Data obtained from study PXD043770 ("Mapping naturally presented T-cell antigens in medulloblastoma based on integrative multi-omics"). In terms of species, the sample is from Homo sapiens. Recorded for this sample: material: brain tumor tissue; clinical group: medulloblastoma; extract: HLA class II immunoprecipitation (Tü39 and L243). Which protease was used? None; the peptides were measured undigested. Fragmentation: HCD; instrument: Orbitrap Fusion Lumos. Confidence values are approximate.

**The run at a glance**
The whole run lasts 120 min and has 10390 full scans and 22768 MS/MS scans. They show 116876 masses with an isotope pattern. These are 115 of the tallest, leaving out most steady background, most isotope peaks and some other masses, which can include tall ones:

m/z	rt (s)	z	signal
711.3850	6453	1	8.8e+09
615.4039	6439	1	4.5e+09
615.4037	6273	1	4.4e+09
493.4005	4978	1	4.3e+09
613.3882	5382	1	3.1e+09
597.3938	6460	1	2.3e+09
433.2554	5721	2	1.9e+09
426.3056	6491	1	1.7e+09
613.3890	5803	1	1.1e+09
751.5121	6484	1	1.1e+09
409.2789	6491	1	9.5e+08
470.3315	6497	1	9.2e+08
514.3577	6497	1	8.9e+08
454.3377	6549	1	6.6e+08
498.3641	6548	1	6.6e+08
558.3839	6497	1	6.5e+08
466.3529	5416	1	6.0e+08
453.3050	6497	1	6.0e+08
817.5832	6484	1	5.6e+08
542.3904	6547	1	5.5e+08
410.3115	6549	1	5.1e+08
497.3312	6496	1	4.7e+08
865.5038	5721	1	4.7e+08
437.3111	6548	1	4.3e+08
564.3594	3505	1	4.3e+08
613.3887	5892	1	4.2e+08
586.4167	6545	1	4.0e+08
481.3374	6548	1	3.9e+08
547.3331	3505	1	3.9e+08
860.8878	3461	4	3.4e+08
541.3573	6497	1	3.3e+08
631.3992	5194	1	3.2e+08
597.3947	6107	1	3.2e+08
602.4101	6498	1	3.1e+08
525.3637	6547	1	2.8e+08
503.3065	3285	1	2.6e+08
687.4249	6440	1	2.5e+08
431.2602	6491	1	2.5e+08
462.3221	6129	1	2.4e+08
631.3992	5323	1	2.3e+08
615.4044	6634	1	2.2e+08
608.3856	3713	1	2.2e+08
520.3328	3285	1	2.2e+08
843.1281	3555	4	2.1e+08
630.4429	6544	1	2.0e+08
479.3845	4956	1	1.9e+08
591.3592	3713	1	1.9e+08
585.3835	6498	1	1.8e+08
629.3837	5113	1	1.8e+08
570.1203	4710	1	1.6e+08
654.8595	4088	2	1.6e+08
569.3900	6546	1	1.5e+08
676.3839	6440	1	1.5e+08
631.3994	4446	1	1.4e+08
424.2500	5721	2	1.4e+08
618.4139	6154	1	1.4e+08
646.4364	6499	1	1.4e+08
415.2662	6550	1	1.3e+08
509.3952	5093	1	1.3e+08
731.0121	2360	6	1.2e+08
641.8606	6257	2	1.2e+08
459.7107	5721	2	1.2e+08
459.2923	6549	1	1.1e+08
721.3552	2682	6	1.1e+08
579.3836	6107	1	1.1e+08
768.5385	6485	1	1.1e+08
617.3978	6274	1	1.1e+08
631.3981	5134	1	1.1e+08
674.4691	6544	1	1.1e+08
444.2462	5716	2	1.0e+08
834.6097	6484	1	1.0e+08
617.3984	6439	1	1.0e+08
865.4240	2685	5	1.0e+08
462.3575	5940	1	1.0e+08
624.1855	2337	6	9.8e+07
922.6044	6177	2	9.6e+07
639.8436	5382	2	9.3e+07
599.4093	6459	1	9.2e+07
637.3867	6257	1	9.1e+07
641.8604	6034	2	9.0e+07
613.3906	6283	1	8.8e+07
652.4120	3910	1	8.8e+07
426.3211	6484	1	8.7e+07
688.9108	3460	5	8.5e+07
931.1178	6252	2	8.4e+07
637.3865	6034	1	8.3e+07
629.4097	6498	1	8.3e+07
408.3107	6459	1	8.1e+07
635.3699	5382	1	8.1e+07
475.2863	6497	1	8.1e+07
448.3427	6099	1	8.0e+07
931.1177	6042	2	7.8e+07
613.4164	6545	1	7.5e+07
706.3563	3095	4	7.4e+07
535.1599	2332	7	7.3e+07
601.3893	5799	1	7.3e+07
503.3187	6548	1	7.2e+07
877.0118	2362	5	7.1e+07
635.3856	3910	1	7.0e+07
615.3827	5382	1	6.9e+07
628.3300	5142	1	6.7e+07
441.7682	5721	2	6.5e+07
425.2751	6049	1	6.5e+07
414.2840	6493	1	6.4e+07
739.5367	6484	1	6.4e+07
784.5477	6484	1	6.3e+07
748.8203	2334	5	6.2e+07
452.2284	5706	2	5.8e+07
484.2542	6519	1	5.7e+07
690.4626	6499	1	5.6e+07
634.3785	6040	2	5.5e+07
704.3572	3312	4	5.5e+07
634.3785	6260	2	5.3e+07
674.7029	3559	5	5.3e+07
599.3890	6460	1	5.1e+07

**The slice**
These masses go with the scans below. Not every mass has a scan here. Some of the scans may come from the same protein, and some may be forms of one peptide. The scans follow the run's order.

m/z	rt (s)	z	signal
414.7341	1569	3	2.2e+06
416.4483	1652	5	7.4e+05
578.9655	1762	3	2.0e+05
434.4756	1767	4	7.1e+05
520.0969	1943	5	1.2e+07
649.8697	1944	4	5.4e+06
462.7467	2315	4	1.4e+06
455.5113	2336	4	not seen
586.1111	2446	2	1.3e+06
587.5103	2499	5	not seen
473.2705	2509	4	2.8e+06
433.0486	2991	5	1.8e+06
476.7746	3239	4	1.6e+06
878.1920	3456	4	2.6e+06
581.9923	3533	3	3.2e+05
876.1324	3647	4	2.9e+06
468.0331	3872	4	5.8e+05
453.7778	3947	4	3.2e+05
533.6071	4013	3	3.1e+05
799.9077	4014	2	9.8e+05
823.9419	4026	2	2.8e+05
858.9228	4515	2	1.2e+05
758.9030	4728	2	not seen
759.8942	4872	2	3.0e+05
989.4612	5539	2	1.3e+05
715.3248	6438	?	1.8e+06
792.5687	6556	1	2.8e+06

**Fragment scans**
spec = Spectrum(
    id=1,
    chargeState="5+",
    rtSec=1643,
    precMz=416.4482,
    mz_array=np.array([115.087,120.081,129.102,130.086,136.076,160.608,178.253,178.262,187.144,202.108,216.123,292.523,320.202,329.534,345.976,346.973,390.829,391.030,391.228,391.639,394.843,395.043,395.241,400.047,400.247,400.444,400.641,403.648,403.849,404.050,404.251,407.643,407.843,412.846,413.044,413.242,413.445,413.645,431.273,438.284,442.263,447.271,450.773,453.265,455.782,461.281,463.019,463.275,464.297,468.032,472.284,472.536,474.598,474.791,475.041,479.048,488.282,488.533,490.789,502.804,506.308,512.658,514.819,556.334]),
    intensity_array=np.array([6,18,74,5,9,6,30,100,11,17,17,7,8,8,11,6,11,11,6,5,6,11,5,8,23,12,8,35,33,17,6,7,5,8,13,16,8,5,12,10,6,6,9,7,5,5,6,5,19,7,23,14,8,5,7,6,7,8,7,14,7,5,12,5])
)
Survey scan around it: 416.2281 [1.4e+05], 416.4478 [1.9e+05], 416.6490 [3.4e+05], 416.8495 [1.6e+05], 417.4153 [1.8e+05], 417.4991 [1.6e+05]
Explained peaks: 431.273 y3; 464.297 y7(2+); 514.819 y8(2+); 472.284 b4; 474.598 b11(3+); 129.102 y1-H2O; 130.086 y1-NH3; 455.782 y7-NH3(2+); 506.308 y8-NH3(2+); 187.144 a2; 403.648 p-CH4SO(5+); 412.846 p-H2O(5+); 413.044 p-NH3(5+); 120.081 immonium F; 403.849 p-CH4SO(5+) 13C; 404.050 p-CH4SO(5+) 13C2; 404.251 p-CH4SO(5+) 13C3; 413.242 p-NH3(5+) 13C; 413.445 p-NH3(5+) 13C2; 413.645 p-NH3(5+) 13C3
Assignment: TIRTRKFM[+15.9949]TNRLLQRK [0.90]
From: Small ribosomal subunit protein eS24 (RPS24, P62847)

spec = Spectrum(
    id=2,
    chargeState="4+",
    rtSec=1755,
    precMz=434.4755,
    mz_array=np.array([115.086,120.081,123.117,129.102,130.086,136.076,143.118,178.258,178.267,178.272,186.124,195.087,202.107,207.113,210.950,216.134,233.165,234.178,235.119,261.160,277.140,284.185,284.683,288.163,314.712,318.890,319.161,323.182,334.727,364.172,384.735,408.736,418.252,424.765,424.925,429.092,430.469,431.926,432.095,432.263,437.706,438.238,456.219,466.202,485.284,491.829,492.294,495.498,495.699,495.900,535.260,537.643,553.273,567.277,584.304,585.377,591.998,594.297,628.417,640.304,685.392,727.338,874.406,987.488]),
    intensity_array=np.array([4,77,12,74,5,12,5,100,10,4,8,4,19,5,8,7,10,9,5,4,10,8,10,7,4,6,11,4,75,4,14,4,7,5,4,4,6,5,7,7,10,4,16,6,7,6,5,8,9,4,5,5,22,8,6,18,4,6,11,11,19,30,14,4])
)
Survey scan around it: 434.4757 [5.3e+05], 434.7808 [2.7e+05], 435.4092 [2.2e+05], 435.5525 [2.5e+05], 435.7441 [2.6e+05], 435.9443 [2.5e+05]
Explained peaks: 319.161 y3; 456.219 y4; 553.273 y5; 277.140 y5(2+); 640.304 y6; 727.338 y7; 364.172 y7(2+); 874.406 y8; 437.706 y8(2+); 987.488 y9; 216.134 b2; 535.260 y5-H2O; 323.182 internal-HGK; 120.081 immonium F
Assignment: KSKEFQLFSSPHGKD [0.99]
From: Serotransferrin (TF, P02787)

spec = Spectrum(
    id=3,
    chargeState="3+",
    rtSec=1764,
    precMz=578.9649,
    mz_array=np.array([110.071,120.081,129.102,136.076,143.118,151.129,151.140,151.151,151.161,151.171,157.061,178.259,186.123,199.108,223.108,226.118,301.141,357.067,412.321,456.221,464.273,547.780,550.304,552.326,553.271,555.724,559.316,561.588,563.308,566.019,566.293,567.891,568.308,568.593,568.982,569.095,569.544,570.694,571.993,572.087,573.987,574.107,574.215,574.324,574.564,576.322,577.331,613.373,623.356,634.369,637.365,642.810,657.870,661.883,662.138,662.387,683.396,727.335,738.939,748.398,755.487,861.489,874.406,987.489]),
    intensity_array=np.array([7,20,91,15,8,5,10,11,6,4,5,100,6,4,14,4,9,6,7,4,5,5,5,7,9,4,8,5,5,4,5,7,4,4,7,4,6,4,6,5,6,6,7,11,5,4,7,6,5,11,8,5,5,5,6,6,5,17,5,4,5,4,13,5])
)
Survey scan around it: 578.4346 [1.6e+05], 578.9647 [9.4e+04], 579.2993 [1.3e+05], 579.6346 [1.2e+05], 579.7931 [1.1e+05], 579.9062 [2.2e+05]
The same neutral mass as scan 2, at another charge and at about the same time. Recurring here: that scan's y4, y5, y7, y8 and y9.
Explained peaks: 456.221 y4; 553.271 y5; 727.335 y7; 874.406 y8; 987.489 y9; 748.398 b6; 861.489 b7; 199.108 b2-NH3; 110.071 immonium H; 120.081 immonium F
Assignment: KSKEFQLFSSPHGKD [0.90]
From: Serotransferrin (TF, P02787)

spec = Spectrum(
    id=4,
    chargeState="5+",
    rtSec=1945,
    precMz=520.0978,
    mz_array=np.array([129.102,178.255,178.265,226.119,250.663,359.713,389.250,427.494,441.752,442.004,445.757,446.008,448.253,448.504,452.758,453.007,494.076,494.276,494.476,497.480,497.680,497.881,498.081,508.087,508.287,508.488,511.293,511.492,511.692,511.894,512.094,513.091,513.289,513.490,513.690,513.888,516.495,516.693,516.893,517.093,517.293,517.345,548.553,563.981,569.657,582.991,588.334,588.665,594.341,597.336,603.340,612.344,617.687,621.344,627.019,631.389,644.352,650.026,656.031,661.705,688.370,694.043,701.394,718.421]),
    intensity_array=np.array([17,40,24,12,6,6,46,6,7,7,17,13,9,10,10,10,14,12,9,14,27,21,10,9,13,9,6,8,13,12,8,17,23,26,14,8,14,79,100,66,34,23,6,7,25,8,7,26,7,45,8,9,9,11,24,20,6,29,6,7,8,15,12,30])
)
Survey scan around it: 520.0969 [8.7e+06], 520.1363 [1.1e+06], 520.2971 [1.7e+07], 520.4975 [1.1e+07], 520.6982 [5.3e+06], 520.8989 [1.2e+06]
Explained peaks: 389.250 y3; 517.345 y4; 631.389 y5; 718.421 y6; 359.713 y6(2+); 445.757 y8(2+); 569.657 b13(3+); 603.340 b14(3+); 627.019 b15(3+); 656.031 b16(3+); 694.043 b17(3+); 250.663 y4-NH3(2+); 701.394 y6-NH3; 516.495 p-H2O(5+); 516.693 p-NH3(5+); 516.893 p-NH3(5+) 13C; 517.093 p-NH3(5+) 13C2; 517.293 p-NH3(5+) 13C3
Assignment: VQRLTYRRRLSYNTASNKTRL [0.90]
From: Large ribosomal subunit protein eL34 (RPL34, P49207)

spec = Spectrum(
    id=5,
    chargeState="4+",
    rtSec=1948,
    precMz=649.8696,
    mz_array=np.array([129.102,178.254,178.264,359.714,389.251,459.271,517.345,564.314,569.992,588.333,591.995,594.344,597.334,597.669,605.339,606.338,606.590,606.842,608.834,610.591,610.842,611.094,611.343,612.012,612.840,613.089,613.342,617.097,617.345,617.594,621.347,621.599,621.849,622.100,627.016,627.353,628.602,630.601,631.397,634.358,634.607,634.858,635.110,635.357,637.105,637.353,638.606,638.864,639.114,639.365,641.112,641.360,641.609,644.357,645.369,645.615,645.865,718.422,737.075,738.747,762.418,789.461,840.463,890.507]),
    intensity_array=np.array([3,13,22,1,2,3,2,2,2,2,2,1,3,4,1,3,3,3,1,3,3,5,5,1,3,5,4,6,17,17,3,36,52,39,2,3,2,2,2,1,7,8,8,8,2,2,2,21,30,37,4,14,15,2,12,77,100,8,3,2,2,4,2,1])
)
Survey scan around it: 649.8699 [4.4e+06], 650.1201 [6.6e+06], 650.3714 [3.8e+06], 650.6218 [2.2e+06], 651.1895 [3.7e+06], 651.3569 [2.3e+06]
The same neutral mass as scan 4, at another charge and at about the same time. Shared peaks include scan 4's b15(3+), y3, y4, y5, y6 and y6(2+).
Explained peaks: 389.251 y3; 517.345 y4; 631.397 y5; 718.422 y6; 359.714 y6(2+); 789.461 y7; 890.507 y8; 762.418 y13(2+); 840.463 y14(2+); 459.271 b7(2+); 627.016 b15(3+); 645.369 p-H2O(4+); 645.615 p-NH3(4+); 627.353 b15(3+) 13C; 645.865 p-NH3(4+) 13C
Assignment: VQRLTYRRRLSYNTASNKTRL [0.90]
From: Large ribosomal subunit protein eL34 (RPL34, P49207)

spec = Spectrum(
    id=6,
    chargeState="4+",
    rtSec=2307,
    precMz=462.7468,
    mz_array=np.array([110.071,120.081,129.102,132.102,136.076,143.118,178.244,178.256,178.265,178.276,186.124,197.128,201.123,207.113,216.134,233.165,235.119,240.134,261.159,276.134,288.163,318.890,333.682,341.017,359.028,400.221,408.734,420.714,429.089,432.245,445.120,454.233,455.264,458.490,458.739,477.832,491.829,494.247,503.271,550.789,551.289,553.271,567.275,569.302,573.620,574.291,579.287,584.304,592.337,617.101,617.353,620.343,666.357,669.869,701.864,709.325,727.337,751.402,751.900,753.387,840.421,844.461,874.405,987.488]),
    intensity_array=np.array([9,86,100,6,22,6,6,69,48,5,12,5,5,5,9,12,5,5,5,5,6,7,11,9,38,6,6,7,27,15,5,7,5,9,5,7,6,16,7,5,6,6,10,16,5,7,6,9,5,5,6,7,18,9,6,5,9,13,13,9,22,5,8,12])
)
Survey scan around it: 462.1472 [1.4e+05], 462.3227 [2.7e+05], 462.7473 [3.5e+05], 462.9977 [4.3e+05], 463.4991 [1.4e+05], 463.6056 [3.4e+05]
Relative to scan 2, the neutral mass is about 113.09 Da heavier. The peaks in common include scan 2's b2. Shifted by that mass, divided by the ion's charge: scan 2's y3 to 432.245 (y4 here), y4 to 569.302 (y5 here), y5 to 666.357 (y6 here), y5(2+) to 333.682 (y6(2+) here), y6 to 753.387 (y7 here).
Explained peaks: 132.102 y1; 432.245 y4; 569.302 y5; 666.357 y6; 333.682 y6(2+); 753.387 y7; 840.421 y8; 420.714 y8(2+); 987.488 y9; 494.247 y9(2+); 550.789 y10(2+); 216.134 b2; 620.343 b5; 551.289 y5-H2O; 455.264 b4-H2O; 844.461 b7-NH3; 458.490 p-NH3(4+); 110.071 immonium H; 120.081 immonium F; 458.739 p-NH3(4+) 13C
Assignment: KSKEFQLFSSPHGKDL [0.99]
From: Serotransferrin (TF, P02787)

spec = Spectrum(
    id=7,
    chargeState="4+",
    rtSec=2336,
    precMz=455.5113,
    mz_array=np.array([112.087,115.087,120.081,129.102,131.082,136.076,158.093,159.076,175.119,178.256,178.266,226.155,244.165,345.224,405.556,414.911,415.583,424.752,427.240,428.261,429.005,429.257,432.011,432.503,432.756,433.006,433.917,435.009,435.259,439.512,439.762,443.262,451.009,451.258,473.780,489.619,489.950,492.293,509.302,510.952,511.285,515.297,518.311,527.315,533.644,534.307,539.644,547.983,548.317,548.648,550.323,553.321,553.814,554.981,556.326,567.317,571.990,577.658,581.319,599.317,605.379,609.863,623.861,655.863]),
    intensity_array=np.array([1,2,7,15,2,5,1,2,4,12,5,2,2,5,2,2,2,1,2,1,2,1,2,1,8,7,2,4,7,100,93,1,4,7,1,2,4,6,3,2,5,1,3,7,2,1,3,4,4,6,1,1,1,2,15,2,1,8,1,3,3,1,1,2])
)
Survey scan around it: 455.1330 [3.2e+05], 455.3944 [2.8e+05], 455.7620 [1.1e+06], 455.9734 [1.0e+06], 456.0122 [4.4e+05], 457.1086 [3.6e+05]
Explained peaks: 175.119 y1; 345.224 y3; 492.293 y4; 605.379 y5; 473.780 y8(2+); 509.302 y9(2+); 415.583 y11(3+); 159.076 b2; 428.261 b4; 405.556 b11(3+); 511.285 b14(3+); 158.093 y1-NH3; 599.317 b11-NH3(2+); 655.863 b12-NH3(2+); 131.082 a2; 244.165 a3; 439.512 p-CH4SO(4+); 451.009 p-H2O(4+); 451.258 p-NH3(4+); 112.087 immonium R-NH3; 120.081 immonium F; 439.762 p-CH4SO(4+) 13C
Assignment: ASLRM[+15.9949]ARANARLFGIR [0.90]
From: Large ribosomal subunit protein eL13 (RPL13, P26373)

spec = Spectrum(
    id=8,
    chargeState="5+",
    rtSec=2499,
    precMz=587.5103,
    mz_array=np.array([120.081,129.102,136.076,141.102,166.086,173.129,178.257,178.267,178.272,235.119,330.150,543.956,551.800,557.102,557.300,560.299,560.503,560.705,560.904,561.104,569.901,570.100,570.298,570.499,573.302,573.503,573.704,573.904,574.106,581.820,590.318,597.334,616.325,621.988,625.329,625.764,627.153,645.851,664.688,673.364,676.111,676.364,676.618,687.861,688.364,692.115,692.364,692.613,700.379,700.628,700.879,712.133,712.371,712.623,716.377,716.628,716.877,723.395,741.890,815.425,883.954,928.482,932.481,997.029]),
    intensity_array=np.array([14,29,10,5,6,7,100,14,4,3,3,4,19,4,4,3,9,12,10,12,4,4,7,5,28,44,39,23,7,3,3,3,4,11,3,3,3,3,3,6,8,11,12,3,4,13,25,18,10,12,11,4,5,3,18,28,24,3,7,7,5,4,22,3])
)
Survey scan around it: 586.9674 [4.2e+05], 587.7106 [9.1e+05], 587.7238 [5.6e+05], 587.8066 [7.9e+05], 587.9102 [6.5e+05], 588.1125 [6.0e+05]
Explained peaks: 551.800 y8(2+); 673.364 y10(2+); 741.890 y11(2+); 815.425 y12(2+); 543.956 y12(3+); 883.954 y13(2+); 932.481 y14(2+); 621.988 y14(3+); 664.688 y15(3+); 573.302 y23(5+); 141.102 a2; 120.081 immonium F; 573.503 y23(5+) 13C; 573.704 y23(5+) 13C2; 573.904 y23(5+) 13C3
Assignment: APSRNGM[+15.9949]VLKPHFHKDWQRRVATW [0.90]
From: Large ribosomal subunit protein eL13 (RPL13, P26373)

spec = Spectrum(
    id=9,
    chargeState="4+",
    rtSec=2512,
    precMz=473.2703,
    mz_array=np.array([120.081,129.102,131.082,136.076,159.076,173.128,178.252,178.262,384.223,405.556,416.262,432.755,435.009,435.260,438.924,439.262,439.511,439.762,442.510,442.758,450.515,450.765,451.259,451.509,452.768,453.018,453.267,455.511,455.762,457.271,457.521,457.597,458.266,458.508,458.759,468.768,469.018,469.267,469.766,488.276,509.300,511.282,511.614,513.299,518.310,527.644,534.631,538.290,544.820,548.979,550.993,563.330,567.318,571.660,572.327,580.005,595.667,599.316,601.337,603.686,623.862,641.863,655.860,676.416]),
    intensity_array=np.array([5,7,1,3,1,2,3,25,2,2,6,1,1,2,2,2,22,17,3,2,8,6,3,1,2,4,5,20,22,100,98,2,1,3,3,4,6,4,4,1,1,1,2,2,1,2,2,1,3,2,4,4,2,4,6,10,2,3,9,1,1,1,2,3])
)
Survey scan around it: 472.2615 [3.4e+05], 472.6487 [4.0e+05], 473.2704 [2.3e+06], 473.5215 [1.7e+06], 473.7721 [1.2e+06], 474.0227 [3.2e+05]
Against scan 7, this peptide measures about 71.04 Da heavier. Shared peaks include scan 7's b2, b11(3+) and b14(3+). Moved by the same mass, divided by the ion's charge: scan 7's y3 to 416.262 (y4 here), y4 to 563.330 (y5 here), y5 to 676.416 (y6 here), y8(2+) to 509.300 (y9(2+) here), y9(2+) to 544.820 (y10(2+) here).
Explained peaks: 416.262 y4; 563.330 y5; 676.416 y6; 509.300 y9(2+); 544.820 y10(2+); 439.262 y12(3+); 488.276 y13(3+); 455.511 y16(4+); 159.076 b2; 405.556 b11(3+); 511.282 b14(3+); 548.979 b15(3+); 599.316 b11-NH3(2+); 655.860 b12-NH3(2+); 131.082 a2; 457.271 p-CH4SO(4+); 468.768 p-H2O(4+); 469.018 p-NH3(4+); 120.081 immonium F; 455.762 y16(4+) 13C; 457.521 p-CH4SO(4+) 13C; 469.267 p-NH3(4+) 13C; 511.614 b14(3+) 13C
Assignment: ASLRM[+15.9949]ARANARLFGIRA [0.90]
From: Large ribosomal subunit protein eL13 (RPL13, P26373)

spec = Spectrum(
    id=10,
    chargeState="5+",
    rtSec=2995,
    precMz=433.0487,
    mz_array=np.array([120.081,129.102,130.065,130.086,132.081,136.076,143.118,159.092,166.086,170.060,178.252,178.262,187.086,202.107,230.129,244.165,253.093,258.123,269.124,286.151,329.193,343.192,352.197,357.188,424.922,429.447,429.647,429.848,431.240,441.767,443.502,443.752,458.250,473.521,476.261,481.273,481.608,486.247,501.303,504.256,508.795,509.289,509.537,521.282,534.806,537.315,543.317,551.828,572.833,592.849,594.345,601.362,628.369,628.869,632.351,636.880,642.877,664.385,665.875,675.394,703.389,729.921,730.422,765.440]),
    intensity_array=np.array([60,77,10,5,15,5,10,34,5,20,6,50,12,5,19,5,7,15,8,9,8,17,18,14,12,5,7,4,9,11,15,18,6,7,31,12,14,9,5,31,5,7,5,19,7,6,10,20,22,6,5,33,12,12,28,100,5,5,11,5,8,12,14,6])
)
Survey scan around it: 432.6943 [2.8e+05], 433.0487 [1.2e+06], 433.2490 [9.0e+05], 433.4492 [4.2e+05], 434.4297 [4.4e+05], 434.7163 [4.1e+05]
Explained peaks: 244.165 y2; 675.394 y5; 551.828 y9(2+); 601.362 y10(2+); 636.880 y11(2+); 424.922 y11(3+); 729.921 y12(2+); 765.440 y13(2+); 286.151 b2; 357.188 b3; 504.256 b4; 632.351 b5; 703.389 b6; 352.197 b6(2+); 129.102 y1-H2O; 130.086 y1-NH3; 543.317 y9-NH3(2+); 592.849 y10-NH3(2+); 628.369 y11-NH3(2+); 269.124 b2-NH3; 486.247 b4-H2O; 343.192 b6-H2O(2+); 521.282 b9-H2O(2+); 329.193 a3; 476.261 a4; 429.447 p-H2O(5+); 429.647 p-NH3(5+); 230.129 internal-AW-CO; 258.123 internal-AW; 120.081 immonium F; 159.092 immonium W; 429.848 p-NH3(5+) 13C; 628.869 y11-NH3(2+) 13C; 730.422 y12(2+) 13C
Assignment: ERAFKAWAVARLSQRFPK [0.99]
From: Albumin (ALB, P02768)

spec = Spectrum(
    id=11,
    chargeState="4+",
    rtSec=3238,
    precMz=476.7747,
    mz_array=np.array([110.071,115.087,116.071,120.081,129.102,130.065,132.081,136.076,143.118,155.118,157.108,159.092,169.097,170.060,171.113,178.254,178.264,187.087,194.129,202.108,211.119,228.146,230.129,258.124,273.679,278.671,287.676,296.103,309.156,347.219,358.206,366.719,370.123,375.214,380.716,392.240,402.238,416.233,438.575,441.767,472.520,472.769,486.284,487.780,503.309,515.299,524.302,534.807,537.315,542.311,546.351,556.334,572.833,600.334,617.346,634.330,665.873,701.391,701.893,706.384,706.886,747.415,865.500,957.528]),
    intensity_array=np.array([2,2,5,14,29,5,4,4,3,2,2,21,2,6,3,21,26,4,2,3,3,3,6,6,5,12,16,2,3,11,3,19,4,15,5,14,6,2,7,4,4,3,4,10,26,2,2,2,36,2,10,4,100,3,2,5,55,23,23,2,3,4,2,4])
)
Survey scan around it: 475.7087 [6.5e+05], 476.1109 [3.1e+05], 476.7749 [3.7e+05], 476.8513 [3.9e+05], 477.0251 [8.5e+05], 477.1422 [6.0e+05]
Explained peaks: 116.071 y1; 634.330 y5; 747.415 y6; 487.780 y8(2+); 537.315 y9(2+); 572.833 y10(2+); 665.873 y11(2+); 701.391 y12(2+); 228.146 b2; 375.214 b3; 503.309 b4; 287.676 b5(2+); 380.716 b6(2+); 416.233 b7(2+); 309.156 y5-NH3(2+); 957.528 y8-NH3; 211.119 b2-NH3; 486.284 b4-NH3; 556.334 b5-H2O; 278.671 b5-H2O(2+); 347.219 a3; 472.520 p-NH3(4+); 143.118 internal-AV-CO; 171.113 internal-AV; 230.129 internal-AW-CO; 258.124 internal-AW; 120.081 immonium F; 159.092 immonium W; 472.769 p-NH3(4+) 13C; 701.893 y12(2+) 13C
Assignment: RAFKAWAVARLSQRFP [0.99]
From: Albumin (ALB, P02768)

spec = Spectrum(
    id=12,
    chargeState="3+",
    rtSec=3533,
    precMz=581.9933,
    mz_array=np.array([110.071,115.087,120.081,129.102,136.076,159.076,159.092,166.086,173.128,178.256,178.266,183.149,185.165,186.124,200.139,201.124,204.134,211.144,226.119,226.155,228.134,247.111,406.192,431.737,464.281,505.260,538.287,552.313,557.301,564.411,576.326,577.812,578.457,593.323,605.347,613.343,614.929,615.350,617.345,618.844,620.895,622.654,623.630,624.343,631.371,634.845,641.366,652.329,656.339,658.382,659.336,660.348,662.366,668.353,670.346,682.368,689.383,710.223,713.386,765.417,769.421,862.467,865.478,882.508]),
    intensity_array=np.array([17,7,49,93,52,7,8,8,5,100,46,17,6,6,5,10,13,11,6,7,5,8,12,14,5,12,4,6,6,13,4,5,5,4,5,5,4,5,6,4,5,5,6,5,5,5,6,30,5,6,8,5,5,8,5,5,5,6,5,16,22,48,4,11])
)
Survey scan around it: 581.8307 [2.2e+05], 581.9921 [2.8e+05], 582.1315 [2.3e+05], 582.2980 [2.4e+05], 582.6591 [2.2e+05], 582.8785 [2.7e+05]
Explained peaks: 204.134 y2; 406.192 y4; 505.260 y5; 652.329 y6; 765.417 y7; 862.467 y8; 431.737 y8(2+); 552.313 y10(2+); 228.134 b2; 641.366 b6; 769.421 b7; 882.508 b8; 129.102 y1-H2O; 186.124 y2-H2O; 624.343 b6-NH3; 865.478 b8-NH3; 200.139 a2; 576.326 p-NH3(3+); 659.336 internal-PLFVSD; 120.081 immonium F
Assignment: INDKVAQLPLFVSDGK [0.99]
From: Neuronal pentraxin-2 (NPTX2, P47972)

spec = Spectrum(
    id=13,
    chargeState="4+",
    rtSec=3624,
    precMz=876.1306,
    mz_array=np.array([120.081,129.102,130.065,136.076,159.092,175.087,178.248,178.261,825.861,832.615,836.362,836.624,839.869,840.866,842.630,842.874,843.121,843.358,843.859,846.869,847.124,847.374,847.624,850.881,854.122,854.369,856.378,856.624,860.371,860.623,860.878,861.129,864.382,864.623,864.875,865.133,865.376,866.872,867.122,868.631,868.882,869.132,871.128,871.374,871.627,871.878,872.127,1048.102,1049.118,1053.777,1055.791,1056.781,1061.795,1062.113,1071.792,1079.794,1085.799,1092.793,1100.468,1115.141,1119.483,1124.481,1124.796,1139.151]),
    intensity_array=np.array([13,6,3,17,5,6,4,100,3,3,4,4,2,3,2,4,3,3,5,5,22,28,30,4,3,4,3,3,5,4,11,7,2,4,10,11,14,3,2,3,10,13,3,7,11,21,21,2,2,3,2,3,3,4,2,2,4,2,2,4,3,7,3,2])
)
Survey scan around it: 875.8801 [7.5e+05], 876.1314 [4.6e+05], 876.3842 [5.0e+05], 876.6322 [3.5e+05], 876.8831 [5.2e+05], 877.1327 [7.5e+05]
Explained peaks: nothing assigned
Assignment: no peptide assigned

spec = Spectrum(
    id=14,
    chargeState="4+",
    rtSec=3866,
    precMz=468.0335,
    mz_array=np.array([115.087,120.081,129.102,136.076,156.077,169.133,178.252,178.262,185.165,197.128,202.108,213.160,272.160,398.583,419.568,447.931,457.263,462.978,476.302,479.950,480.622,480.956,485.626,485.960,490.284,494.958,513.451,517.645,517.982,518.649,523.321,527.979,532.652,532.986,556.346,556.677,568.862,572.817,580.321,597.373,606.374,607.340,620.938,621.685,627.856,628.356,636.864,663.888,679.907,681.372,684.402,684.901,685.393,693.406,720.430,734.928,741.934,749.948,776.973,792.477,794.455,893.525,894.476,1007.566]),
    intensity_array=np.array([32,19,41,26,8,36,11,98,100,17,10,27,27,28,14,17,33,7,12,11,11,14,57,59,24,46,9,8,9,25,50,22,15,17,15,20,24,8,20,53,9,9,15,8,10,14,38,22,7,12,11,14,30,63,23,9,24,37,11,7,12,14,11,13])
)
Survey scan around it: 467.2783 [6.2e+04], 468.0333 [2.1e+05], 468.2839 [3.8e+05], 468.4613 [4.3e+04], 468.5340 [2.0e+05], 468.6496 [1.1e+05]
Explained peaks: 272.160 y3; 213.160 b2; 792.477 b6; 893.525 b7; 185.165 a2; 120.081 immonium F; 136.076 immonium Y
Assignment: VLYRIFTVNHKLLPVG [0.90]
From: Complement C3 (C3, P01024)

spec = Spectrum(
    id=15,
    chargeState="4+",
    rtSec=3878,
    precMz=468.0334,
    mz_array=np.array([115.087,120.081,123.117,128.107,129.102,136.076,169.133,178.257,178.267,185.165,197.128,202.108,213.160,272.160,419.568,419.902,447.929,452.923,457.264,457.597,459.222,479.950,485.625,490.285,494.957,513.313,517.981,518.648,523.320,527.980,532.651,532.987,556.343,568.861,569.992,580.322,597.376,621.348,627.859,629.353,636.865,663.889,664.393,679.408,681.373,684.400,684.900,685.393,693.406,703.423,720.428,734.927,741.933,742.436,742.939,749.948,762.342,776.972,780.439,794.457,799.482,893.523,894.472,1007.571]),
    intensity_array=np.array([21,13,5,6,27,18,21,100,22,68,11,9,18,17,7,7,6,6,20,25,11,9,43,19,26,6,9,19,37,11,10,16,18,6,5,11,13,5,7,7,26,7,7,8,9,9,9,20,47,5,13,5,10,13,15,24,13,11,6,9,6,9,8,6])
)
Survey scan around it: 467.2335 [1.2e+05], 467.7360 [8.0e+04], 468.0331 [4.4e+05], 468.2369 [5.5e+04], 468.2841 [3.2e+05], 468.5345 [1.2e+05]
The same precursor as scan 14 and at about the same time. The peaks in common include that scan's b2, b7 and y3.
Explained peaks: 272.160 y3; 213.160 b2; 893.523 b7; 742.939 b12(2+); 799.482 b13(2+); 185.165 a2; 120.081 immonium F; 136.076 immonium Y
Assignment: VLYRIFTVNHKLLPVG [0.90]
From: Complement C3 (C3, P01024)

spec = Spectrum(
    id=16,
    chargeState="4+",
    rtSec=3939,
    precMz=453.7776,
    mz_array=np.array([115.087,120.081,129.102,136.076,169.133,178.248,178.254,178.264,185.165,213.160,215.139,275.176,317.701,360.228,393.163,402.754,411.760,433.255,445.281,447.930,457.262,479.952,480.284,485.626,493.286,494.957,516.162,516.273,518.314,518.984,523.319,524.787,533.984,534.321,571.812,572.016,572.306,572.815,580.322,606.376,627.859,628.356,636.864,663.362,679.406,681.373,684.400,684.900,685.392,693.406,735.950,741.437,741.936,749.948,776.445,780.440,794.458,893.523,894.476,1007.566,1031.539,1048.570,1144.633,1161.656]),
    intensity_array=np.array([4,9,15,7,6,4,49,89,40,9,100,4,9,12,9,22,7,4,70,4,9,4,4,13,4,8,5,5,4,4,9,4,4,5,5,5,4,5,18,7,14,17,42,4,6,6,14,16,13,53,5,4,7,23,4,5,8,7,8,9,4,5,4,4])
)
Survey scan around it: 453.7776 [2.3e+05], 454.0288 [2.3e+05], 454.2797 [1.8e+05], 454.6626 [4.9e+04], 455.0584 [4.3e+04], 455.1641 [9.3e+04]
Relative to scan 15, the neutral mass is about 57.02 Da lighter. Shared peaks include that scan's b2 and b7. Shifted by that mass: scan 15's y3 to 215.139 (y2 here).
Explained peaks: 215.139 y2; 533.984 y13(3+); 213.160 b2; 893.523 b7; 185.165 a2; 433.255 internal-LYR; 493.286 internal-NHKL; 580.322 internal-YRIF; 120.081 immonium F; 136.076 immonium Y; 534.321 y13(3+) 13C
Assignment: VLYRIFTVNHKLLPV [0.60] / something unlisted [0.40]
From: Complement C3 (C3, P01024), if the peptide is right

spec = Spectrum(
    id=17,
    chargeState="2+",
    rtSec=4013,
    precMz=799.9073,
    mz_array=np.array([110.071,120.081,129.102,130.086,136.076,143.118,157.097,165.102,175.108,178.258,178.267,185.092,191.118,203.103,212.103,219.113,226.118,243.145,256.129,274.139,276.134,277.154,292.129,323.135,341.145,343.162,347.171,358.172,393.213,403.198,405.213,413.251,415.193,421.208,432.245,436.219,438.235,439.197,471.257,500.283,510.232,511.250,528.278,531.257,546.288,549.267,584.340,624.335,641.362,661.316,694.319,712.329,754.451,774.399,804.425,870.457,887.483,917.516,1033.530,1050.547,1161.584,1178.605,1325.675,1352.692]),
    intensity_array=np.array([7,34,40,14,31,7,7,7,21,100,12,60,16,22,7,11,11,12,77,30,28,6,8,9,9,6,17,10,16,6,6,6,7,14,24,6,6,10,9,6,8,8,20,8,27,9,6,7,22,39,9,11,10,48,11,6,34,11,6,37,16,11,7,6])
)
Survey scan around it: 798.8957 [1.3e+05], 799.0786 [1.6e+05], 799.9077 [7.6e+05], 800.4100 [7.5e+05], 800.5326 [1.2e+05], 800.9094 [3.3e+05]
Explained peaks: 432.245 y4; 546.288 y5; 661.316 y6; 774.399 y7; 887.483 y8; 1050.547 y9; 1178.605 y10; 1325.675 y11; 203.103 b2; 274.139 b3; 421.208 b4; 549.267 b5; 712.329 b6; 1352.692 b12; 528.278 y5-H2O; 870.457 y8-NH3; 1161.584 y10-NH3; 185.092 b2-H2O; 256.129 b3-H2O; 403.198 b4-H2O; 531.257 b5-H2O; 694.319 b6-H2O; 175.108 a2; 393.213 a4; 191.118 internal-AF-CO; 219.113 internal-AF; 243.145 internal-NK; 276.134 internal-FQ; 277.154 internal-YI; 292.129 internal-QY; 343.162 internal-IDN; 347.171 internal-AFQ; 358.172 internal-DNK; 405.213 internal-QYI; 413.251 internal-NKGI; 415.193 internal-DNKG; 439.197 internal-FQY; 471.257 internal-IDNK; 510.232 internal-AFQY; 120.081 immonium F; 136.076 immonium Y
Assignment: TTAFQYIIDNKGID [0.99]
From: Cathepsin S (CTSS, P25774)

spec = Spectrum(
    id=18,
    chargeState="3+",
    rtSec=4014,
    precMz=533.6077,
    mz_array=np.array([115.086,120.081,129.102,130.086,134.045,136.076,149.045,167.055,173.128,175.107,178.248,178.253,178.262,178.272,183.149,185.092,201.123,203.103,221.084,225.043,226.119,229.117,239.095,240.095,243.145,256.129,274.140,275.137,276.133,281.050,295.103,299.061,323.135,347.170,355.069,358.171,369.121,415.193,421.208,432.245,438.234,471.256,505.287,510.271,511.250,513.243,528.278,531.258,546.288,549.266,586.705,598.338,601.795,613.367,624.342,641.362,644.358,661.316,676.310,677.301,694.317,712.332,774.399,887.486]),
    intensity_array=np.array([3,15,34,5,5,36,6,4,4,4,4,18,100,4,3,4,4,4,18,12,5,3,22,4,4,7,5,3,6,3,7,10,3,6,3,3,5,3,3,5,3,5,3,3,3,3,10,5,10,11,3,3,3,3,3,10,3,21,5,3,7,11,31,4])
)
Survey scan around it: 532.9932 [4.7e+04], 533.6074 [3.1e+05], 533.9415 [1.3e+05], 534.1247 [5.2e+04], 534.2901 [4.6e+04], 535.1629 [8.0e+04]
The same neutral mass as scan 17, in a different charge state and at about the same time. Recurring here: that scan's b4, b5, b6, y4, y5, y6, y7 and y8.
Explained peaks: 134.045 y1; 432.245 y4; 546.288 y5; 661.316 y6; 774.399 y7; 887.486 y8; 203.103 b2; 274.140 b3; 421.208 b4; 549.266 b5; 712.332 b6; 229.117 y2-H2O; 528.278 y5-H2O; 185.092 b2-H2O; 256.129 b3-H2O; 531.258 b5-H2O; 694.317 b6-H2O; 175.107 a2; 347.170 internal-AFQ; 358.171 internal-DNK; 415.193 internal-DNKG; 471.256 internal-IDNK; 120.081 immonium F; 136.076 immonium Y
Assignment: TTAFQYIIDNKGID [0.99]
From: Cathepsin S (CTSS, P25774)

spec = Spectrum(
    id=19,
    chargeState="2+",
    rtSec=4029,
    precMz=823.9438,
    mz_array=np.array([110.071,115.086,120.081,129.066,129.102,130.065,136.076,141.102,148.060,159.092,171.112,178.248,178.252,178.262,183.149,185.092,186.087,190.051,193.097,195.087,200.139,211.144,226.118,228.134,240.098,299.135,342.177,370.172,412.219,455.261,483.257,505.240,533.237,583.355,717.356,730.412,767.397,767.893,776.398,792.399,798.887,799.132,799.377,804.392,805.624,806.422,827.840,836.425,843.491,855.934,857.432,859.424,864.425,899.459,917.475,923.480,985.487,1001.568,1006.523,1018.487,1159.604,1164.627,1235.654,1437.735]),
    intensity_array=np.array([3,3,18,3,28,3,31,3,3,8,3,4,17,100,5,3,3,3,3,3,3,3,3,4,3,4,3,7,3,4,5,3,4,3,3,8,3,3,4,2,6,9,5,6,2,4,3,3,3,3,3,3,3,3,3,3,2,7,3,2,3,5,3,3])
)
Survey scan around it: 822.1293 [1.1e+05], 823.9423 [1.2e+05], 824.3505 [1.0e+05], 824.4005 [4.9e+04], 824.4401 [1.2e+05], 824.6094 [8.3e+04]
Explained peaks: 148.060 y1; 730.412 y7; 843.491 y8; 1001.568 y10; 1164.627 y11; 1235.654 y12; 767.397 y15(2+); 211.144 b2; 412.219 b4; 483.257 b5; 804.392 b8; 917.475 b9; 1159.604 b11; 899.459 b9-H2O; 183.149 a2; 455.261 a5; 776.398 a8; 228.134 internal-LGG; 299.135 internal-PSN; 342.177 internal-NLGG; 370.172 internal-PSNA; 533.237 internal-PSNAY; 136.076 immonium Y; 767.893 y15(2+) 13C
Assignment: LPSNAYSAIKNLGGLE [0.99]
From: Cathepsin F (CTSF, Q9UBX1)

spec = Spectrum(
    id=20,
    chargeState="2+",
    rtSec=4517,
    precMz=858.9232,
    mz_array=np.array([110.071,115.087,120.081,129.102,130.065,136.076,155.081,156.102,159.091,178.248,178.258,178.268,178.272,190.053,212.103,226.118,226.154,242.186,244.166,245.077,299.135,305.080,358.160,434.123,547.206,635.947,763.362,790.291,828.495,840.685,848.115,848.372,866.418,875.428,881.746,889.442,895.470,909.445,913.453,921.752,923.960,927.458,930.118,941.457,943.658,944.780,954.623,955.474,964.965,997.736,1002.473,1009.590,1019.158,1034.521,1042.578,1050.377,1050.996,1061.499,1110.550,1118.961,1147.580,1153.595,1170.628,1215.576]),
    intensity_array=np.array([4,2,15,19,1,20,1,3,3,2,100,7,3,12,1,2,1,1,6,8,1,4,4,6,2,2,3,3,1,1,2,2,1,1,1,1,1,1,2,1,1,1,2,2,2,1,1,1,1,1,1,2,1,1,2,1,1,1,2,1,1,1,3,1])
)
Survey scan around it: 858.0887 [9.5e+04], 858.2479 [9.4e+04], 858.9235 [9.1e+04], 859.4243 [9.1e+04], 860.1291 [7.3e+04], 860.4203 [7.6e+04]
Explained peaks: 244.166 y2; 1042.578 y9; 1170.628 y10; 190.053 b1; 305.080 b2; 434.123 b3; 547.206 b4; 790.291 b6; 226.154 y2-H2O
Assignment: [+42.0106]-M[+15.9949]DELQDVQLTEIKP [0.90]
From: Protein NDRG3 (NDRG3, Q9UGV2)

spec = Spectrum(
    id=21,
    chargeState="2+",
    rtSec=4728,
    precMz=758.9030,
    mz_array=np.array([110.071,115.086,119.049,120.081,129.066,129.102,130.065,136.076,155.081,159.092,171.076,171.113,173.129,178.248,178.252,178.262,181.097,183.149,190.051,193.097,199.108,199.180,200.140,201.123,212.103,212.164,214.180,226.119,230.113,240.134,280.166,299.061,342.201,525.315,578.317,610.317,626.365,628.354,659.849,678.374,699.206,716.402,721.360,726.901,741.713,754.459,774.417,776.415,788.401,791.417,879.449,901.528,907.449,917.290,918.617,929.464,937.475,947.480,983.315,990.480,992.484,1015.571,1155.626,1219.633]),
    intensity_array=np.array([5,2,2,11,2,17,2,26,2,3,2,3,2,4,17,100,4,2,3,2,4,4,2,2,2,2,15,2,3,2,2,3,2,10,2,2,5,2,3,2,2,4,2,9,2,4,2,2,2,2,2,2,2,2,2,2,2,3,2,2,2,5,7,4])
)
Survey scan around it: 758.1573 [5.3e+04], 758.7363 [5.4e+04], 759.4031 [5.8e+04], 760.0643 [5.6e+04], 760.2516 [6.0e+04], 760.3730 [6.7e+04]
Explained peaks: 525.315 y5; 626.365 y6; 754.459 y7; 901.528 y8; 1015.571 y9; 1219.633 y11; 610.317 y11(2+); 659.849 y12(2+); 199.108 b2; 992.484 b9; 1155.626 y11-CH4SO; 578.317 y11-CH4SO(2+); 181.097 b2-H2O; 280.166 b3-H2O; 171.113 a2; 726.901 p-CH4SO(2+); 120.081 immonium F
Assignment: PTVGM[+15.9949]NFKTPRGPV [0.99]
From: Small ribosomal subunit protein eS17 (RPS17, P08708)

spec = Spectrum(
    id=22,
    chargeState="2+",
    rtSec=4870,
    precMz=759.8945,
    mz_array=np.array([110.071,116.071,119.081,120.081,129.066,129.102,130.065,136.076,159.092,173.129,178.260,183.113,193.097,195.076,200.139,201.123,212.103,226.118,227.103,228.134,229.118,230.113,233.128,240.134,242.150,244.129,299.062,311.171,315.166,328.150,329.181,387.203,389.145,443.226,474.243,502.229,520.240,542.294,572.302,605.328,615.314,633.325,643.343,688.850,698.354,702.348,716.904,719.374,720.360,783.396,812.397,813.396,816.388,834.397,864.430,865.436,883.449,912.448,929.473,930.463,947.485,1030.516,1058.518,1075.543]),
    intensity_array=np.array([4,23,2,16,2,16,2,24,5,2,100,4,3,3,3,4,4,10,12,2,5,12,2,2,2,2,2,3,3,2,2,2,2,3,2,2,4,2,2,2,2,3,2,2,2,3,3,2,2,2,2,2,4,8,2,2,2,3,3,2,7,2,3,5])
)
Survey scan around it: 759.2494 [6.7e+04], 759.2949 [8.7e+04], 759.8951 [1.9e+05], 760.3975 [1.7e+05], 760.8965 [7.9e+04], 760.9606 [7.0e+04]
Explained peaks: 116.071 y1; 244.129 y2; 572.302 y5; 229.118 b2; 520.240 b5; 633.325 b6; 720.360 b7; 834.397 b8; 947.485 b9; 1075.543 b10; 226.118 y2-H2O; 227.103 y2-NH3; 328.150 y3-NH3; 502.229 b5-H2O; 615.314 b6-H2O; 702.348 b7-H2O; 816.388 b8-H2O; 929.473 b9-H2O; 930.463 b9-NH3; 1058.518 b10-NH3; 201.123 a2; 605.328 a6; 311.171 internal-QVT-H2O; 315.166 internal-LSN; 329.181 internal-QVT; 443.226 internal-SNLQ; 120.081 immonium F
Assignment: LDFGSLSNLQVTQP [0.99]
From: Small ribosomal subunit protein eS17 (RPS17, P08708)

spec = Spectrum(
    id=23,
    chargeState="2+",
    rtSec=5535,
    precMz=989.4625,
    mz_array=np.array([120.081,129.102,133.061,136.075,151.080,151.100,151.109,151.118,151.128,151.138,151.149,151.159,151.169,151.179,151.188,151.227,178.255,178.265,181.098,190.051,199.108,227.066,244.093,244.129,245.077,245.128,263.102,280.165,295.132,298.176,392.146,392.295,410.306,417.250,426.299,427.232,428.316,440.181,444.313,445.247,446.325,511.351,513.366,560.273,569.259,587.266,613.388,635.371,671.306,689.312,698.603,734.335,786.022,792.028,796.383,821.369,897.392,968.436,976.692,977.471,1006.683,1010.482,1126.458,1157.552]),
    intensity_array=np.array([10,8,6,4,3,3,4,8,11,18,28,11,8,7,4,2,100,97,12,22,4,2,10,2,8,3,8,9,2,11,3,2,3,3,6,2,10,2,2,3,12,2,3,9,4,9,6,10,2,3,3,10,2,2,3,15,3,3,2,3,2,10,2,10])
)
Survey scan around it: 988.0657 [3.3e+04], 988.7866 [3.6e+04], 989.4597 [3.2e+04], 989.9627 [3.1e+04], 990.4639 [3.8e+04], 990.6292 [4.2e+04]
Explained peaks: 133.061 y1; 821.369 y7; 968.436 y8; 587.266 b5; 734.335 b6; 897.392 b7; 1010.482 b8; 1157.552 b9; 244.093 y2-H2O; 245.077 y2-NH3; 569.259 b5-H2O; 120.081 immonium F; 136.075 immonium Y
Assignment: DVDKEFYLFPTVFDEN [0.90]
From: Ceruloplasmin (CP, P00450)

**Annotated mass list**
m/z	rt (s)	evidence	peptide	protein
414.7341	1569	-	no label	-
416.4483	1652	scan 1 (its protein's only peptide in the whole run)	TIRTRKFM[+15.9949]TNRLLQRK	RPS24 (rests on one peptide)
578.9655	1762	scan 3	KSKEFQLFSSPHGKD	TF
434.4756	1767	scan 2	KSKEFQLFSSPHGKD	TF
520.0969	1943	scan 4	VQRLTYRRRLSYNTASNKTRL	RPL34
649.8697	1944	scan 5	VQRLTYRRRLSYNTASNKTRL	RPL34
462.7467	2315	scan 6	KSKEFQLFSSPHGKDL	TF
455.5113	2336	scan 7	ASLRM[+15.9949]ARANARLFGIR	RPL13
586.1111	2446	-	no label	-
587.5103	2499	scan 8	APSRNGM[+15.9949]VLKPHFHKDWQRRVATW	RPL13
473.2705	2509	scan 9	ASLRM[+15.9949]ARANARLFGIRA	RPL13
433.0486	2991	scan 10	ERAFKAWAVARLSQRFPK	ALB
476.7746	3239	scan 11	RAFKAWAVARLSQRFP	ALB
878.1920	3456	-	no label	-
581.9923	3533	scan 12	INDKVAQLPLFVSDGK	NPTX2
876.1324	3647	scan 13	no label	-
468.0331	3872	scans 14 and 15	VLYRIFTVNHKLLPVG	C3
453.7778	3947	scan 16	VLYRIFTVNHKLLPV (uncertain)	C3, if the peptide is right
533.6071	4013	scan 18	TTAFQYIIDNKGID	CTSS
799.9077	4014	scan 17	TTAFQYIIDNKGID	CTSS
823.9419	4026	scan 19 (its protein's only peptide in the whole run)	LPSNAYSAIKNLGGLE	CTSF (rests on one peptide)
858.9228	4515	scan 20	[+42.0106]-M[+15.9949]DELQDVQLTEIKP	NDRG3
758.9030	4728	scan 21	PTVGM[+15.9949]NFKTPRGPV	RPS17
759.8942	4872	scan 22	LDFGSLSNLQVTQP	RPS17
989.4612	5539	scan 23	DVDKEFYLFPTVFDEN	CP
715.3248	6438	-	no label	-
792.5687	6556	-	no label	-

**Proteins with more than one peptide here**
- Scans 2, 3 and 6: 2 peptides of Serotransferrin (TF, P02787). These scans cover residues 297-312 of its 698 residues.
- Scans 7, 8 and 9: 3 peptides of Large ribosomal subunit protein eL13 (RPL13, P26373). These scans cover residues 2-25 and 180-196 of its 211 residues.
- Scans 10 and 11: 2 peptides of Albumin (ALB, P02768). These scans cover residues 232-249 of its 609 residues.
- Scans 21 and 22: 2 peptides of Small ribosomal subunit protein eS17 (RPS17, P08708). These scans cover residues 109-135 of its 135 residues.